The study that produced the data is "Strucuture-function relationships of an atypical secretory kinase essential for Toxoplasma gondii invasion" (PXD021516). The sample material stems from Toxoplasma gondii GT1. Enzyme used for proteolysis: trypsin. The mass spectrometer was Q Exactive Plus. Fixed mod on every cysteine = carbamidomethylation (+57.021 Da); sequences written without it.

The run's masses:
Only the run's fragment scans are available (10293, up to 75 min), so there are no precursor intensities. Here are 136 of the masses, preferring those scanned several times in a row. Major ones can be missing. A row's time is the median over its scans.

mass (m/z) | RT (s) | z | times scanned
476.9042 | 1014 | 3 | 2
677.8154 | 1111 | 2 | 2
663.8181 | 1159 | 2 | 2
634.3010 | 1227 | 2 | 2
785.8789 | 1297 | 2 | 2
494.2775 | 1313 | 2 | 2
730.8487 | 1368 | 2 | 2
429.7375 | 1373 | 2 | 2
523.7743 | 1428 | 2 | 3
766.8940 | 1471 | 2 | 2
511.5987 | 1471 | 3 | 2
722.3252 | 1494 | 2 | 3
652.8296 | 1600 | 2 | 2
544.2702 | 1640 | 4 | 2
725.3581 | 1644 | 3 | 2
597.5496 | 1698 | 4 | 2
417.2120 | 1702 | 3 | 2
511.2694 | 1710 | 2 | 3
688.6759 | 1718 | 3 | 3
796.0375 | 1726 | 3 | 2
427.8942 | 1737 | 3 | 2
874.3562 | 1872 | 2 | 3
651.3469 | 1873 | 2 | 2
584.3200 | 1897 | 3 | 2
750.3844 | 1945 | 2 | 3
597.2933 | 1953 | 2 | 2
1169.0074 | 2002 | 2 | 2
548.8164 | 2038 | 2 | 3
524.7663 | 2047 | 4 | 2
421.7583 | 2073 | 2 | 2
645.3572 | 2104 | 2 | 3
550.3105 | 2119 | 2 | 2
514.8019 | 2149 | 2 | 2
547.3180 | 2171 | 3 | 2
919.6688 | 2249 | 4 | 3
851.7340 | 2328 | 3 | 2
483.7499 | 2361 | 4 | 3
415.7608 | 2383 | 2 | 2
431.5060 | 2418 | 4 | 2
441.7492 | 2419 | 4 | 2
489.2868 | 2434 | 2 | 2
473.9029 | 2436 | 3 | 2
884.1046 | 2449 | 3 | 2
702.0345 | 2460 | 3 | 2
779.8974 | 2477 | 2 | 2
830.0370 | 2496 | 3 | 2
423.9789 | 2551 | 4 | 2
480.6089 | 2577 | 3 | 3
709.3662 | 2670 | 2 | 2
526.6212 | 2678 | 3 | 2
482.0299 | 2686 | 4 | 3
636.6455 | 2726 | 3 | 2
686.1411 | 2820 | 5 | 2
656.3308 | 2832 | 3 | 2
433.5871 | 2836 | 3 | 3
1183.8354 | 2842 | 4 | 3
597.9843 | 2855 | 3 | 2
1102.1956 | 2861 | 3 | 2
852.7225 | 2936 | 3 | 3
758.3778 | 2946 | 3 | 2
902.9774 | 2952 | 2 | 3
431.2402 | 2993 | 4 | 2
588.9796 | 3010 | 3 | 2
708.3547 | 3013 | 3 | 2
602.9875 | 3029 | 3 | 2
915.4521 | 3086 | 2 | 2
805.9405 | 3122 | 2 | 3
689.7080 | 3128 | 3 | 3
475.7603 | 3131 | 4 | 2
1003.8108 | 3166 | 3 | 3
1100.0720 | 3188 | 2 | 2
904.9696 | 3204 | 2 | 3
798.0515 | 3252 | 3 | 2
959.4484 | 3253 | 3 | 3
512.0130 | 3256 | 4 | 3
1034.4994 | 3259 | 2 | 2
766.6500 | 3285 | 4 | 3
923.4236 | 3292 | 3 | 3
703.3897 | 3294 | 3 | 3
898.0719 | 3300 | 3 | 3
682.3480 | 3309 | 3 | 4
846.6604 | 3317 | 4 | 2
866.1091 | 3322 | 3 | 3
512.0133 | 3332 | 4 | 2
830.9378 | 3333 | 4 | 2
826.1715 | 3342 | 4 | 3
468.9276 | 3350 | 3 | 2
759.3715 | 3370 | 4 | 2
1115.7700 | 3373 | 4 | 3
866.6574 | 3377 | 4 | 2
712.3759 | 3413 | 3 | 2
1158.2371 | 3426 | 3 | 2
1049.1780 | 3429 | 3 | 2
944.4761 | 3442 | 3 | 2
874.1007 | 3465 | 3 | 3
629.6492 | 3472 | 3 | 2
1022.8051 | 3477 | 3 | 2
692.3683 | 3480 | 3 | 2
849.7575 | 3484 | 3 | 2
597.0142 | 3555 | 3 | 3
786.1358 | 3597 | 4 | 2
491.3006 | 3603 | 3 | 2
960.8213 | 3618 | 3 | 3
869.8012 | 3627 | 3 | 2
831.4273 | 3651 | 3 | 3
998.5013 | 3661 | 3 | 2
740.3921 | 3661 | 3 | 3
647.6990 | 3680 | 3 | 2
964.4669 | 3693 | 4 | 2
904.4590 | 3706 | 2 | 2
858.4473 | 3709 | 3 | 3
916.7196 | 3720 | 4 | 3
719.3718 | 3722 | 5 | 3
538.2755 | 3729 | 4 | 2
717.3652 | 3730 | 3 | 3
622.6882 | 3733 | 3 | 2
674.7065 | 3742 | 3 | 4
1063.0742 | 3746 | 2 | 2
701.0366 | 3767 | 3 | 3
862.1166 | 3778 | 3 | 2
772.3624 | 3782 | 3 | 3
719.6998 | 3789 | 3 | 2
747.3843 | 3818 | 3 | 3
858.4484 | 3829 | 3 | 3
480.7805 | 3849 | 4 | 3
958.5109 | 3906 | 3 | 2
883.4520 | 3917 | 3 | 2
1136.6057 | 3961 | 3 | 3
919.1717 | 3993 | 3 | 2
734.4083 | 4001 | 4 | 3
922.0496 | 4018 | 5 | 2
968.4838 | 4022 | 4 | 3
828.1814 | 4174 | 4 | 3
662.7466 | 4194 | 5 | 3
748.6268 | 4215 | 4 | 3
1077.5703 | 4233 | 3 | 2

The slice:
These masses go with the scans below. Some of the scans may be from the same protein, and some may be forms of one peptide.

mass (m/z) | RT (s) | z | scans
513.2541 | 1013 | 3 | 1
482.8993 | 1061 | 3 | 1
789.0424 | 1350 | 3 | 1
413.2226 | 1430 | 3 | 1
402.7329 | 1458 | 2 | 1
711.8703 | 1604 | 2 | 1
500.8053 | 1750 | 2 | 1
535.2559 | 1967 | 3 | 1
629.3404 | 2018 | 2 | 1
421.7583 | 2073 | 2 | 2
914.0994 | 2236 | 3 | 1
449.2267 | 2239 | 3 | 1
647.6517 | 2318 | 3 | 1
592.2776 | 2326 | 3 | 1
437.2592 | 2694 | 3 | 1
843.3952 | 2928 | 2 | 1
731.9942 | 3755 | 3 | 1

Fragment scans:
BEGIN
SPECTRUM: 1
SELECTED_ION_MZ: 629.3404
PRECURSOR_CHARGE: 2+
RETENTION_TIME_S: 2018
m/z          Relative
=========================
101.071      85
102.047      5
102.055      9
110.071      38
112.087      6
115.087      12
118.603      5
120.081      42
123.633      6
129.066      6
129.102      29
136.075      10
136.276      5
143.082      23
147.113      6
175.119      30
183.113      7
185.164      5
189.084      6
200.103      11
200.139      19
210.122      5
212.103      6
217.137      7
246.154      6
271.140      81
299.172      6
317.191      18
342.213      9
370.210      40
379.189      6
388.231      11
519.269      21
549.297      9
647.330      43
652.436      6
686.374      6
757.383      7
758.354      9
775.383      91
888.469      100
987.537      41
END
Peak labels: 175.119 is y(1) | 246.154 is y(2) | 317.191 is y(3) | 388.231 is y(4) | 519.269 is y(5) | 647.330 is y(6) | 775.383 is y(7) | 888.469 is y(8) | 987.537 is y(9) | 143.082 is b(2) | 271.140 is b(3) | 370.210 is b(4) | 758.354 is y(7)-NH3 | 115.087 is a(2) | 342.213 is a(4) | 200.103 is int AQ | 299.172 is int AQV | 101.071 is imm. Q | 112.087 is imm. R-NH3
What it could be:
- AAQVLQQMAAAR 99%
Source protein: Creatinase domain-containing protein (TGGT1_261600, S7UYL7)

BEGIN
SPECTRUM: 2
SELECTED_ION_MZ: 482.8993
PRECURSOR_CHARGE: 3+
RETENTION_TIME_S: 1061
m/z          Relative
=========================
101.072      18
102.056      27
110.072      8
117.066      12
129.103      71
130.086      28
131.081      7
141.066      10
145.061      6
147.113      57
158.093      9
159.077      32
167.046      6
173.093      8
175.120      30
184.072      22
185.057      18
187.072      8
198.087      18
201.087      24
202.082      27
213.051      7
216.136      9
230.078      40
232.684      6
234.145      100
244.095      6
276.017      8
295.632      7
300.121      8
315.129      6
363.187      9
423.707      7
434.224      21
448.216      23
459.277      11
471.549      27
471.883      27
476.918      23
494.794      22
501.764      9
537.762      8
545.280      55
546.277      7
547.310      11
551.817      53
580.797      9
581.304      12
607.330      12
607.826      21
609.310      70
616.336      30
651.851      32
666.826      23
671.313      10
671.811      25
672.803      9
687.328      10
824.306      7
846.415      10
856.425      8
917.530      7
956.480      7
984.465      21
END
Peak labels: 147.113 is y(1) | 234.145 is y(2) | 363.187 is y(3) | 434.224 is y(4) | 547.310 is y(5) | 846.415 is y(8) | 501.764 is y(9)^2 | 545.280 is y(10)^2 | 580.797 is y(11)^2 | 609.310 is y(12)^2 | 666.826 is y(13)^2 | 230.078 is b(2) | 129.103 is y(1)-H2O | 130.086 is y(1)-NH3 | 216.136 is y(2)-H2O | 173.093 is y(3)-H2O^2 | 213.051 is b(2)-NH3 | 202.082 is a(2) | 244.095 is int DGA | 300.121 is int PSD | 102.056 is imm. E | 581.304 is y(11)^2 M+1
What it could be:
- NDGASRPSDIAESK 99%
Source protein: Creatinase domain-containing protein (TGGT1_261600, S7UYL7)

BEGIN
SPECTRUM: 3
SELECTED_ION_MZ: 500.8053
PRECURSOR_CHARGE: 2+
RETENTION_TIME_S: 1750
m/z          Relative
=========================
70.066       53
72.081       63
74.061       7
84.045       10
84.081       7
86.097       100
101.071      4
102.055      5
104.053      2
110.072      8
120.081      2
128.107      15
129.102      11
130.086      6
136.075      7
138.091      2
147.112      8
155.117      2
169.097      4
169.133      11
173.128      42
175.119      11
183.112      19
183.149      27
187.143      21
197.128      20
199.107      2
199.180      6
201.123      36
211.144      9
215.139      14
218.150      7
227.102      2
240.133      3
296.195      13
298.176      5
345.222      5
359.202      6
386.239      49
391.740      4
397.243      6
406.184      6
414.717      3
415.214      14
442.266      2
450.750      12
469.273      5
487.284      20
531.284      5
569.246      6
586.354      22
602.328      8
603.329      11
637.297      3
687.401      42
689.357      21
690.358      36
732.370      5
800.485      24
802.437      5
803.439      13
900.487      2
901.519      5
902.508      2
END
Peak labels: 147.112 is y(1) | 218.150 is y(2) | 386.239 is y(4) | 487.284 is y(5) | 586.354 is y(6) | 687.401 is y(7) | 800.485 is y(8) | 201.123 is b(2) | 129.102 is y(1)-H2O | 130.086 is y(1)-NH3 | 469.273 is y(5)-H2O | 391.740 is y(8)-H2O^2 | 442.266 is y(9)-H2O^2 | 183.112 is b(2)-H2O | 296.195 is b(3)-H2O | 397.243 is b(4)-H2O | 173.128 is a(2) | 169.097 is int PA | 187.143 is int TL-CO | 197.128 is int TL-H2O | 199.107 is int TP | 215.139 is int TL | 240.133 is int PAA | 298.176 is int VTP | 70.066 is imm. P | 72.081 is imm. V | 74.061 is imm. T | 84.081 is imm. K-NH3 | 86.097 is imm. L/I
What it could be:
- VTLTVTPAAK 99%
Source protein: Creatinase domain-containing protein (TGGT1_261600, S7UYL7)

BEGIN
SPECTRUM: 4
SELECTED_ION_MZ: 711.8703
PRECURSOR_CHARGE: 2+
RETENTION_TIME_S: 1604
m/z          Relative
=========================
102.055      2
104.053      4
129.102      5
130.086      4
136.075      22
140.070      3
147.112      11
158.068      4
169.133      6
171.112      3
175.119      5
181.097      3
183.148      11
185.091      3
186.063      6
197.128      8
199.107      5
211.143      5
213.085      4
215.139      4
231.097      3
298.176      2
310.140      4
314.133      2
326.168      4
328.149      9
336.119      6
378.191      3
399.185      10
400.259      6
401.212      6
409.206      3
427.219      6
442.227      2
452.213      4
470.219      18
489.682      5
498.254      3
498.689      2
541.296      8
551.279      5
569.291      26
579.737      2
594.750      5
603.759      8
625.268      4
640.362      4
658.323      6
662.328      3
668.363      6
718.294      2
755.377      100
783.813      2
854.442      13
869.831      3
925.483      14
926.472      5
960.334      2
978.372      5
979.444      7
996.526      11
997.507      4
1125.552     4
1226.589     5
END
Peak labels: 175.119 is y(1) | 658.323 is y(8) | 755.377 is y(9) | 378.191 is y(9)^2 | 854.442 is y(10) | 925.483 is y(11) | 996.526 is y(12) | 1125.552 is y(13) | 662.328 is y(15)^2 | 197.128 is b(2) | 298.176 is b(3) | 427.219 is b(4) | 498.254 is b(5) | 569.291 is b(6) | 668.363 is b(7) | 409.206 is b(4)-H2O | 551.279 is b(6)-H2O | 169.133 is a(2) | 541.296 is a(6) | 640.362 is a(7) | 171.112 is int AV | 181.097 is int PT-H2O | 199.107 is int PT | 213.085 is int TE-H2O | 231.097 is int TE | 310.140 is int PTE-H2O | 328.149 is int PTE | 399.185 is int PTEA | 102.055 is imm. E
What it could be:
- VPTEAAVPGGSAGPGR 99%
Source protein: Uncharacterized protein (TGGT1_240980, S7URE9)

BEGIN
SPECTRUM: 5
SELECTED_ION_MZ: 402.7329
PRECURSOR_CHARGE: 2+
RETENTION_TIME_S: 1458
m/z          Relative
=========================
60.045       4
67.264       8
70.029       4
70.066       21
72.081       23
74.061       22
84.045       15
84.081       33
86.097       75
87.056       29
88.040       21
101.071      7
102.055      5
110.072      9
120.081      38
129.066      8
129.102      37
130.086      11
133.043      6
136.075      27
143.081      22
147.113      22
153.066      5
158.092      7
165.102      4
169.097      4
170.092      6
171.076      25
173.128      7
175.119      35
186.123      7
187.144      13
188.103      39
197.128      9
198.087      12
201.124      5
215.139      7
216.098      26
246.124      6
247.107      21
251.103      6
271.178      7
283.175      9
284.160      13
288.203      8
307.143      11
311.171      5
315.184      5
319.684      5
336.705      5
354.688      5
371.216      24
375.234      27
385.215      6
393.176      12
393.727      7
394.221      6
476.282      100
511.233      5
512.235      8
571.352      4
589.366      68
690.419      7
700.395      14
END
Peak labels: 175.119 is y(1) | 288.203 is y(2) | 375.234 is y(3) | 476.282 is y(4) | 589.366 is y(5) | 690.419 is y(6) | 216.098 is b(2) | 158.092 is y(1)-NH3 | 271.178 is y(2)-NH3 | 571.352 is y(5)-H2O | 336.705 is y(6)-H2O^2 | 198.087 is b(2)-H2O | 311.171 is b(3)-H2O | 87.056 is a(1) | 188.103 is a(2) | 393.727 is precursor-H2O^2 | 394.221 is precursor-NH3^2 | 173.128 is int SI-CO | 187.144 is int TL-CO | 197.128 is int TL-H2O | 201.124 is int SI | 215.139 is int TL | 60.045 is imm. S | 74.061 is imm. T | 86.097 is imm. L/I
What it could be:
- NTLTSIR 99%
Source protein: Translation initiation factor eIF2B subunit gamma (TGGT1_216260, S7W0K0)

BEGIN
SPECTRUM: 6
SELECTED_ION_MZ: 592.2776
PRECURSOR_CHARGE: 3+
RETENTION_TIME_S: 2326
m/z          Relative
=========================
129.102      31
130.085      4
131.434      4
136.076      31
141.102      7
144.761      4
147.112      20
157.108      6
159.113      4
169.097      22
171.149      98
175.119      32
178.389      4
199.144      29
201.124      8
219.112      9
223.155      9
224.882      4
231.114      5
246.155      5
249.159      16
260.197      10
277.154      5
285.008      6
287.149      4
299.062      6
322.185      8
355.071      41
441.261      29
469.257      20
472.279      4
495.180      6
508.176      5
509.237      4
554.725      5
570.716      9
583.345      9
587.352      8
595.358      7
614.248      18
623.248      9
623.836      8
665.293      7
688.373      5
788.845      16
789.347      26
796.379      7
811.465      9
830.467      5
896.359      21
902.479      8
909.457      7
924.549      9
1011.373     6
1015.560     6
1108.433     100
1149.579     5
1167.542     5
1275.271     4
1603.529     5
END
Peak labels: 175.119 is y(1) | 495.180 is y(3) | 665.293 is y(5) | 896.359 is y(7) | 1011.373 is y(8) | 1108.433 is y(9) | 554.725 is y(9)^2 | 623.248 is y(10)^2 | 788.845 is y(13)^2 | 199.144 is b(2) | 1167.542 is b(11) | 157.108 is y(1)-H2O | 614.248 is y(10)-H2O^2 | 171.149 is a(2) | 219.112 is int FA | 322.185 is int ALH | 469.257 is int FALH | 789.347 is y(13)^2 M+1
What it could be:
- VVFALHPDCAGICCR 99%
Source protein: Translation initiation factor eIF2B subunit gamma (TGGT1_216260, S7W0K0)

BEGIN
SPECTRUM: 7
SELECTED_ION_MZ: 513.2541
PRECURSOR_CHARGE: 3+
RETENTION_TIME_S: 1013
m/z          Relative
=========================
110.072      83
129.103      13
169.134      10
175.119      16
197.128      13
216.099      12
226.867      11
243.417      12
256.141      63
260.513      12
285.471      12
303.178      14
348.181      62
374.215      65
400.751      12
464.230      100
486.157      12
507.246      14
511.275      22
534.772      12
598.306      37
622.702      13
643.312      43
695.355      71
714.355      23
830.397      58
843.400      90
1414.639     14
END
Peak labels: 175.119 is y(1) | 303.178 is y(3) | 374.215 is y(4) | 511.275 is y(5) | 256.141 is y(5)^2 | 598.306 is y(6) | 695.355 is y(7) | 348.181 is y(7)^2 | 643.312 is b(6) | 714.355 is b(7) | 843.400 is b(8) | 507.246 is precursor-H2O^3 | 110.072 is imm. H
What it could be:
- SNLRGDAEPSHAGAR 99%
Source protein: Uncharacterized protein (TGGT1_240980, S7URE9)

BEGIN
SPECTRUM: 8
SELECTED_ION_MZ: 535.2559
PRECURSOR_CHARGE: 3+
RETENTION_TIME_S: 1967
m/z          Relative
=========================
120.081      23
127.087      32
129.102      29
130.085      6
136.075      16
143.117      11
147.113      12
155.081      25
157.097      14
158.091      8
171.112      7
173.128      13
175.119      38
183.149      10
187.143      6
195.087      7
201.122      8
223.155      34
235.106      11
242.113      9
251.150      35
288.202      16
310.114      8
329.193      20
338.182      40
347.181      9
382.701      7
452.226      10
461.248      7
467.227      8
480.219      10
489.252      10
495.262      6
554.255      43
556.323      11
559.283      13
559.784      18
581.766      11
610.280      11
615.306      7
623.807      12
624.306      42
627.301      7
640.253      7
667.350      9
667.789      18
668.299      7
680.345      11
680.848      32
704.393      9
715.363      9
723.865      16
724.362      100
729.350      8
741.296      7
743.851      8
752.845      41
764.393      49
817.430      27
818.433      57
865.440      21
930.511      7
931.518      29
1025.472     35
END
Peak labels: 175.119 is y(1) | 338.182 is y(2) | 467.227 is y(3) | 554.255 is y(4) | 764.393 is y(6) | 382.701 is y(6)^2 | 865.440 is y(7) | 1025.472 is y(8) | 581.766 is y(9)^2 | 610.280 is y(10)^2 | 667.789 is y(11)^2 | 752.845 is y(13)^2 | 157.097 is b(2) | 158.091 is y(1)-NH3 | 129.102 is a(2) | 310.114 is int DGH | 136.075 is imm. Y
What it could be:
- VGIDGHCTPISEYR 99%
Source protein: Creatinase domain-containing protein (TGGT1_261600, S7UYL7)

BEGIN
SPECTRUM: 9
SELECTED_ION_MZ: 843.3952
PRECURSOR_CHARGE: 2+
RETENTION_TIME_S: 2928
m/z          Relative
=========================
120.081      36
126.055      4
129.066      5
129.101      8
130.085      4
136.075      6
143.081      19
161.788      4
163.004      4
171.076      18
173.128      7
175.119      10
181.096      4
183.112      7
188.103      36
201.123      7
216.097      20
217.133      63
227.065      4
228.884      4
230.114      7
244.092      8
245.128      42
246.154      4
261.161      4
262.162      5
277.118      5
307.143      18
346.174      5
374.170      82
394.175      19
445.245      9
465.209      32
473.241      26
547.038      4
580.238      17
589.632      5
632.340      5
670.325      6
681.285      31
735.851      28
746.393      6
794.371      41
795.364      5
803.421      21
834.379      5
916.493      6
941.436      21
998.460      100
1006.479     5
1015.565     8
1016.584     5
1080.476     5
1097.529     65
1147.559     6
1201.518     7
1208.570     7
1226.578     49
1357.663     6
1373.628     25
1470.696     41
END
Peak labels: 307.143 is y(2) | 394.175 is y(3) | 465.209 is y(4) | 580.238 is y(5) | 681.285 is y(6) | 794.371 is y(7) | 941.436 is y(8) | 998.460 is y(9) | 1097.529 is y(10) | 1226.578 is y(11) | 1373.628 is y(12) | 1470.696 is y(13) | 735.851 is y(13)^2 | 216.097 is b(2) | 129.101 is y(1)-H2O | 130.085 is y(1)-NH3 | 1208.570 is y(11)-H2O | 670.325 is b(6)-H2O | 188.103 is a(2) | 217.133 is int PF-CO | 245.128 is int PF | 261.161 is int FL | 277.118 is int FE | 346.174 is int TPF | 374.170 is int PFE | 473.241 is int PFEV | 120.081 is imm. F
What it could be:
- NTPFEVGFLTDASCK 99%
Source protein: Transmembrane 9 superfamily member (TGGT1_290940, S7UQ27)

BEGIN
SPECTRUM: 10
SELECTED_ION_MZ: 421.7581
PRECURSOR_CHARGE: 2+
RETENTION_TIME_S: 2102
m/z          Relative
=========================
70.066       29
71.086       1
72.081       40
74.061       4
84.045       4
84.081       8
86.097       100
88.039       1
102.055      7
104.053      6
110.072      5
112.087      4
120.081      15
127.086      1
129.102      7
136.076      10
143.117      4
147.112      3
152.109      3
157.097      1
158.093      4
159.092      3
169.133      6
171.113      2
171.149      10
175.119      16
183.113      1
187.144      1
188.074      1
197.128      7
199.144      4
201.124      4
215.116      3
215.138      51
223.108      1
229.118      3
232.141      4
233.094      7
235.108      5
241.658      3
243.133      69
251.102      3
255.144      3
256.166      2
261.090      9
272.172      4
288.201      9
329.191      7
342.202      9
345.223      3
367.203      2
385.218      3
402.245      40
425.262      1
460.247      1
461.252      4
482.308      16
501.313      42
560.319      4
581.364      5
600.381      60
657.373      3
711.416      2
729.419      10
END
Peak labels: 175.119 is y(1) | 232.141 is y(2) | 345.223 is y(3) | 402.245 is y(4) | 501.313 is y(5) | 600.381 is y(6) | 729.419 is y(7) | 243.133 is b(2) | 342.202 is b(3) | 158.093 is y(1)-NH3 | 215.116 is y(2)-NH3 | 385.218 is y(4)-NH3 | 711.416 is y(7)-H2O | 215.138 is a(2) | 129.102 is int VG-CO | 143.117 is int GL-CO | 157.097 is int VG | 171.113 is int GL | 171.149 is int VV-CO | 199.144 is int VV | 201.124 is int EV-CO | 229.118 is int EV | 256.166 is int VVG | 72.081 is imm. V | 84.045 is imm. E-H2O | 86.097 is imm. L/I | 102.055 is imm. E | 112.087 is imm. R-NH3
What it could be:
- LEVVGLGR 99%
Source protein: Translation initiation factor eIF2B subunit gamma (TGGT1_216260, S7W0K0)

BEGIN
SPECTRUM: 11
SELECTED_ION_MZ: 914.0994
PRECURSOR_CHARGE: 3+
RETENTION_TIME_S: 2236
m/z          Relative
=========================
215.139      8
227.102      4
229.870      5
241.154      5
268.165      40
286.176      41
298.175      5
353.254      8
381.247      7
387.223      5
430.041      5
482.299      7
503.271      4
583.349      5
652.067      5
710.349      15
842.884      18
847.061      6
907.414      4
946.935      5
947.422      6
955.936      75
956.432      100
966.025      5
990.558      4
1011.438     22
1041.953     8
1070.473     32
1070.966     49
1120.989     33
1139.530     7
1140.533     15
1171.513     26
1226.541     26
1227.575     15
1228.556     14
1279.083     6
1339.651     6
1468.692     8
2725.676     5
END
Peak labels: 710.349 is y(6) | 1011.438 is y(9) | 1139.530 is y(10) | 1339.651 is y(12) | 1468.692 is y(13) | 842.884 is y(15)^2 | 907.414 is y(16)^2 | 955.936 is y(17)^2 | 1041.953 is y(19)^2 | 1070.473 is y(20)^2 | 1120.989 is y(21)^2 | 1171.513 is y(22)^2 | 286.176 is b(3) | 946.935 is y(17)-H2O^2 | 947.422 is y(17)-NH3^2 | 268.165 is b(3)-H2O | 381.247 is b(4)-H2O | 482.299 is b(5)-H2O | 583.349 is b(6)-H2O | 215.139 is int LT | 227.102 is int PE | 956.432 is y(17)^2 M+1 | 1070.966 is y(20)^2 M+1
What it could be:
- ALTLTTGGDPESEELSKGDETSSPYR 99%
Source protein: Uncharacterized protein (TGGT1_240980, S7URE9)

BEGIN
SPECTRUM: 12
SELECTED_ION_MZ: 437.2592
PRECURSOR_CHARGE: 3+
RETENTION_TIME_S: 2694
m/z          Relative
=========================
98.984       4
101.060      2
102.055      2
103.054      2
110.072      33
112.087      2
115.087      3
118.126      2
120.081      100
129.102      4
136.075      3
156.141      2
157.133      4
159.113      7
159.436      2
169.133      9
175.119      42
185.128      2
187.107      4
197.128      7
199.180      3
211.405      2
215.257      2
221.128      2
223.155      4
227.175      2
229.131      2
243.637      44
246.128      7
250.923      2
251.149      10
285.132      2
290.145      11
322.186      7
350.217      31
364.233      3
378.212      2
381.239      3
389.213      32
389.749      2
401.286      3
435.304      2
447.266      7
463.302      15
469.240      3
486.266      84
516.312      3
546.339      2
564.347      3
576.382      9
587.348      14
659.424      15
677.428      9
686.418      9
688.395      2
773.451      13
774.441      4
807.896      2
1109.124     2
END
Peak labels: 175.119 is y(1) | 290.145 is y(2) | 389.213 is y(3) | 486.266 is y(4) | 243.637 is y(4)^2 | 350.217 is b(3) | 463.302 is b(4) | 576.382 is b(5) | 677.428 is b(6) | 469.240 is y(4)-NH3 | 659.424 is b(6)-H2O | 435.304 is a(4) | 169.133 is int PV-CO | 197.128 is int PV | 199.180 is int LL-CO | 223.155 is int HL-CO | 227.175 is int LL | 251.149 is int HL | 364.233 is int HLL | 110.072 is imm. H | 112.087 is imm. R-NH3 | 120.081 is imm. F
What it could be:
- LVHLLTFPVDR 99%
Source protein: Uncharacterized protein (TGGT1_240980, S7URE9)

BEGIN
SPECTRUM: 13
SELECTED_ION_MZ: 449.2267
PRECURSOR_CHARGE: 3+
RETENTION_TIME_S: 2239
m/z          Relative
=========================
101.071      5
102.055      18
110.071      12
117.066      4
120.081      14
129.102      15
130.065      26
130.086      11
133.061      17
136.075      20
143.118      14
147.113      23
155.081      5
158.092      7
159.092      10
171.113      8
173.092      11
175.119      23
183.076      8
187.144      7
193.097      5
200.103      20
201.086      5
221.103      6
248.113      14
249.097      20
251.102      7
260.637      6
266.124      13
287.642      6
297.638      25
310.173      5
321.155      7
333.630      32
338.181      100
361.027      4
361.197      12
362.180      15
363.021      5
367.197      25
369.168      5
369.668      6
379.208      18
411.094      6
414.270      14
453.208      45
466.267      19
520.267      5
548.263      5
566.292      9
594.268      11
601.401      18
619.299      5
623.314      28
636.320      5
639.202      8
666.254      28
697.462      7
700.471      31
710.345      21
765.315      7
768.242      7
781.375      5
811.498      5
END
Peak labels: 175.119 is y(1) | 338.181 is y(2) | 453.208 is y(3) | 566.292 is y(4) | 623.314 is y(5) | 710.345 is y(6) | 781.375 is y(7) | 266.124 is b(2) | 379.208 is b(3) | 636.320 is b(5) | 362.180 is b(6)^2 | 158.092 is y(1)-NH3 | 321.155 is y(2)-NH3 | 248.113 is b(2)-H2O | 249.097 is b(2)-NH3 | 361.197 is b(3)-H2O | 548.263 is b(4)-NH3 | 619.299 is b(5)-NH3 | 101.071 is a(1) | 143.118 is int GL-CO | 171.113 is int GL | 110.071 is imm. H | 136.075 is imm. Y | 159.092 is imm. W
What it could be:
- QHLWASGLDYR 99%
Source protein: Creatinase domain-containing protein (TGGT1_261600, S7UYL7)

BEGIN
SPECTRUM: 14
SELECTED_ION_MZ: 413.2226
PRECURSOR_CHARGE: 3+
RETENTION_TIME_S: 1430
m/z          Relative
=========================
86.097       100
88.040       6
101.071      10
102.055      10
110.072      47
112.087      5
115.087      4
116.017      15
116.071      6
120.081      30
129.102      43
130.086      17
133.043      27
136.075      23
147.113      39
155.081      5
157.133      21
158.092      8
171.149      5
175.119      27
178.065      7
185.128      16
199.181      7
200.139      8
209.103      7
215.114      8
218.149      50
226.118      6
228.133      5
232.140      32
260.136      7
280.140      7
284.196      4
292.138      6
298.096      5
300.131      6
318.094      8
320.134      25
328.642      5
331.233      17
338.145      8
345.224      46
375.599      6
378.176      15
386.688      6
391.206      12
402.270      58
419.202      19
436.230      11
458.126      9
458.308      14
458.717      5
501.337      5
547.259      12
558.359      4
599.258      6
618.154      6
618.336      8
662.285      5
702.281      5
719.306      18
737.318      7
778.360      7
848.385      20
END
Peak labels: 147.113 is y(1) | 218.149 is y(2) | 331.233 is y(3) | 402.270 is y(4) | 501.337 is y(5) | 558.359 is y(6) | 338.145 is b(3) | 737.318 is b(7) | 129.102 is y(1)-H2O | 130.086 is y(1)-NH3 | 200.139 is y(2)-H2O | 320.134 is b(3)-H2O | 419.202 is b(4)-H2O | 547.259 is b(5)-H2O | 662.285 is b(6)-H2O | 719.306 is b(7)-H2O | 102.055 is a(1) | 157.133 is int AL-CO | 185.128 is int AL | 209.103 is int AH | 228.133 is int VQ | 284.196 is int VAL | 436.230 is int AHVQ | 86.097 is imm. L/I | 88.040 is imm. D | 101.071 is imm. Q | 110.072 is imm. H
What it could be:
- EAHVQDGVALAK 99%
Source protein: Creatinase domain-containing protein (TGGT1_261600, S7UYL7)

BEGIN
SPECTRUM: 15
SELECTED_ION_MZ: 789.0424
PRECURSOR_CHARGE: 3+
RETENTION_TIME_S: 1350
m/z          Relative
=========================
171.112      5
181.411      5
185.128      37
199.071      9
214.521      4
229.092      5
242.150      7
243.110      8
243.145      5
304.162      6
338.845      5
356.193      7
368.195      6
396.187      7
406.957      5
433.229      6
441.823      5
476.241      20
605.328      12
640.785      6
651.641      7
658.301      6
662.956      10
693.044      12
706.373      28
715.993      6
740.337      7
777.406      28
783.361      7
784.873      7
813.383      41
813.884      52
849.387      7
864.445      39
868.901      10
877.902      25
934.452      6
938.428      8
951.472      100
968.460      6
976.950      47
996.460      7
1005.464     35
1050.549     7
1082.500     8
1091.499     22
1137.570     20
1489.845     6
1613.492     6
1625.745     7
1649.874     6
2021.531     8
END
Peak labels: 605.328 is y(5) | 706.373 is y(6) | 777.406 is y(7) | 864.445 is y(8) | 951.472 is y(9) | 476.241 is y(9)^2 | 1050.549 is y(10) | 1137.570 is y(11) | 784.873 is y(16)^2 | 1625.745 is y(17) | 813.383 is y(17)^2 | 877.902 is y(18)^2 | 976.950 is y(20)^2 | 1005.464 is y(21)^2 | 185.128 is b(2) | 242.150 is b(3) | 356.193 is b(4) | 934.452 is y(9)-NH3 | 868.901 is y(18)-H2O^2 | 996.460 is y(21)-H2O^2 | 1082.500 is y(23)-NH3^2 | 396.187 is b(5)-NH3 | 938.428 is b(11)-NH3 | 783.361 is precursor-NH3^3 | 229.092 is int GNG | 243.110 is int AGN | 243.145 is int NK | 813.884 is y(17)^2 M+1
What it could be:
- LAGNGPTEGSAGSESVSSATSENKK 99%
Source protein: Uncharacterized protein (TGGT1_240980, S7URE9)

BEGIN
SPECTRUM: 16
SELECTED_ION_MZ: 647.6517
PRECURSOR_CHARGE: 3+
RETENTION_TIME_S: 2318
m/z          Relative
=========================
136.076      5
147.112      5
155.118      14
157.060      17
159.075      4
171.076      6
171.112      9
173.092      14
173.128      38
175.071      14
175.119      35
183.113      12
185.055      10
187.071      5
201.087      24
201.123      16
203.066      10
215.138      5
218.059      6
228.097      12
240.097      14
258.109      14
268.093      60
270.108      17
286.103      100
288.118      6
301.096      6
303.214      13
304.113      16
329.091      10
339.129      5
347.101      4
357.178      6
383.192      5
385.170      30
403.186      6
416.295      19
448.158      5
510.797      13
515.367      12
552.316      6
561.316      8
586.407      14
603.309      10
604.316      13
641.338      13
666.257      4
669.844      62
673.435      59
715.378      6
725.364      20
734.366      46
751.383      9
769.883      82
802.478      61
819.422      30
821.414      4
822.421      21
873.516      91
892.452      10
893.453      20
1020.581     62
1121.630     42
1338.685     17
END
Peak labels: 175.119 is y(1) | 303.214 is y(2) | 416.295 is y(3) | 515.367 is y(4) | 586.407 is y(5) | 673.435 is y(6) | 802.478 is y(7) | 873.516 is y(8) | 1020.581 is y(9) | 510.797 is y(9)^2 | 1121.630 is y(10) | 561.316 is y(10)^2 | 641.338 is y(11)^2 | 1338.685 is y(12) | 669.844 is y(12)^2 | 734.366 is y(13)^2 | 769.883 is y(14)^2 | 819.422 is y(15)^2 | 203.066 is b(2) | 304.113 is b(3) | 403.186 is b(4) | 552.316 is y(10)-H2O^2 | 725.364 is y(13)-H2O^2 | 185.055 is b(2)-H2O | 286.103 is b(3)-H2O | 385.170 is b(4)-H2O | 175.071 is a(2) | 159.075 is int SA | 171.112 is int VA | 173.092 is int AE-CO | 173.128 is int TV-CO | 183.113 is int TV-H2O | 187.071 is int EG | 201.087 is int AE | 201.123 is int TV | 218.059 is int GC | 240.097 is int AEG-H2O | 258.109 is int AEG | 270.108 is int AES-H2O | 288.118 is int AES | 329.091 is int EGC-H2O | 347.101 is int EGC | 357.178 is int VAEG
What it could be:
- DSTVAEGCTFAESAVIKR 99%
Source protein: Translation initiation factor eIF2B subunit gamma (TGGT1_216260, S7W0K0)

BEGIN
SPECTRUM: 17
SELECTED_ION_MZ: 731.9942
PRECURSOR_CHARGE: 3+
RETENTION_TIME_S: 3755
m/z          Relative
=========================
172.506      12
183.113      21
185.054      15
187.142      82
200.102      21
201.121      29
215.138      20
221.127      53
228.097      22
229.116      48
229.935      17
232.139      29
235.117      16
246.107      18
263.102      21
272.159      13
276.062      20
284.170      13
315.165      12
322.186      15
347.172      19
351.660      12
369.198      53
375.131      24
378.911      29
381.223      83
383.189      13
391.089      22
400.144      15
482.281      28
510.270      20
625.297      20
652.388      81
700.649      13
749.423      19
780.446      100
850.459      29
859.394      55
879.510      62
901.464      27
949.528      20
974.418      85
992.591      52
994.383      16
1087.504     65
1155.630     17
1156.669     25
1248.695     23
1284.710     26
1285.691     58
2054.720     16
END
Peak labels: 284.170 is y(2) | 381.223 is y(3) | 510.270 is y(4) | 625.297 is y(5) | 859.394 is y(7) | 974.418 is y(8) | 1087.504 is y(9) | 229.116 is b(2) | 994.383 is b(8) | 201.121 is a(2) | 375.131 is int CDV | 391.089 is int DCD
What it could be:
- LDCDVFDELLDSFDEPHK 99%
Source protein: Translation initiation factor eIF2B subunit gamma (TGGT1_216260, S7W0K0)
Probably mixed in: SGTFSDSQVEYLVQGLLHGR (3+, m/z 731.70): 232.139 is y(2) | 246.107 is b(3) | 369.198 is y(3) | 482.281 is y(4) | 652.388 is y(6) | 780.446 is y(7) | 879.510 is y(8) | 1284.710 is y(11)

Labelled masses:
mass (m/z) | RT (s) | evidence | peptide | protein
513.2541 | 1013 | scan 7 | SNLRGDAEPSHAGAR | Uncharacterized protein (S7URE9)
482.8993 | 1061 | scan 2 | NDGASRPSDIAESK | Creatinase domain-containing protein (S7UYL7)
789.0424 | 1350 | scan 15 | LAGNGPTEGSAGSESVSSATSENKK | Uncharacterized protein (S7URE9)
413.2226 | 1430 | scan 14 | EAHVQDGVALAK | Creatinase domain-containing protein (S7UYL7)
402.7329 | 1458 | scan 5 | NTLTSIR | Translation initiation factor eIF2B subunit gamma (S7W0K0)
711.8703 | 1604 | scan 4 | VPTEAAVPGGSAGPGR | Uncharacterized protein (S7URE9)
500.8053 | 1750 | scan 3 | VTLTVTPAAK | Creatinase domain-containing protein (S7UYL7)
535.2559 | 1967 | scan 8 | VGIDGHCTPISEYR | Creatinase domain-containing protein (S7UYL7)
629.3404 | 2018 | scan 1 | AAQVLQQMAAAR | Creatinase domain-containing protein (S7UYL7)
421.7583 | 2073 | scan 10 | LEVVGLGR | Translation initiation factor eIF2B subunit gamma (S7W0K0)
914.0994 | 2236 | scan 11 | ALTLTTGGDPESEELSKGDETSSPYR | Uncharacterized protein (S7URE9)
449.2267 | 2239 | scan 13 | QHLWASGLDYR | Creatinase domain-containing protein (S7UYL7)
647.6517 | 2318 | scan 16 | DSTVAEGCTFAESAVIKR | Translation initiation factor eIF2B subunit gamma (S7W0K0)
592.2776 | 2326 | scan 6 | VVFALHPDCAGICCR | Translation initiation factor eIF2B subunit gamma (S7W0K0)
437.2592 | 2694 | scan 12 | LVHLLTFPVDR | Uncharacterized protein (S7URE9)
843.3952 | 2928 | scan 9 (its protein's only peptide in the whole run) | NTPFEVGFLTDASCK | Transmembrane 9 superfamily member (S7UQ27) (rests on one peptide)
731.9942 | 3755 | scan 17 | LDCDVFDELLDSFDEPHK | Translation initiation factor eIF2B subunit gamma (S7W0K0)

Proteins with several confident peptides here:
- Scans 1, 2, 3, 8, 13 and 14: 6 peptides of Creatinase domain-containing protein (TGGT1_261600, S7UYL7). These scans cover residues 282-295, 320-333, 374-385, 544-553, 568-579 and 714-724 of its 886 residues.
- Scans 4, 7, 11, 12 and 15: 5 peptides of Uncharacterized protein (TGGT1_240980, S7URE9). These scans cover residues 363-373, 436-451, 485-499, 603-627 and 1061-1086 of its 1420 residues.
- Scans 5, 6, 10, 16 and 17: 5 peptides of Translation initiation factor eIF2B subunit gamma (TGGT1_216260, S7W0K0). These scans cover residues 109-116, 295-301, 325-342, 372-386 and 430-447 of its 525 residues.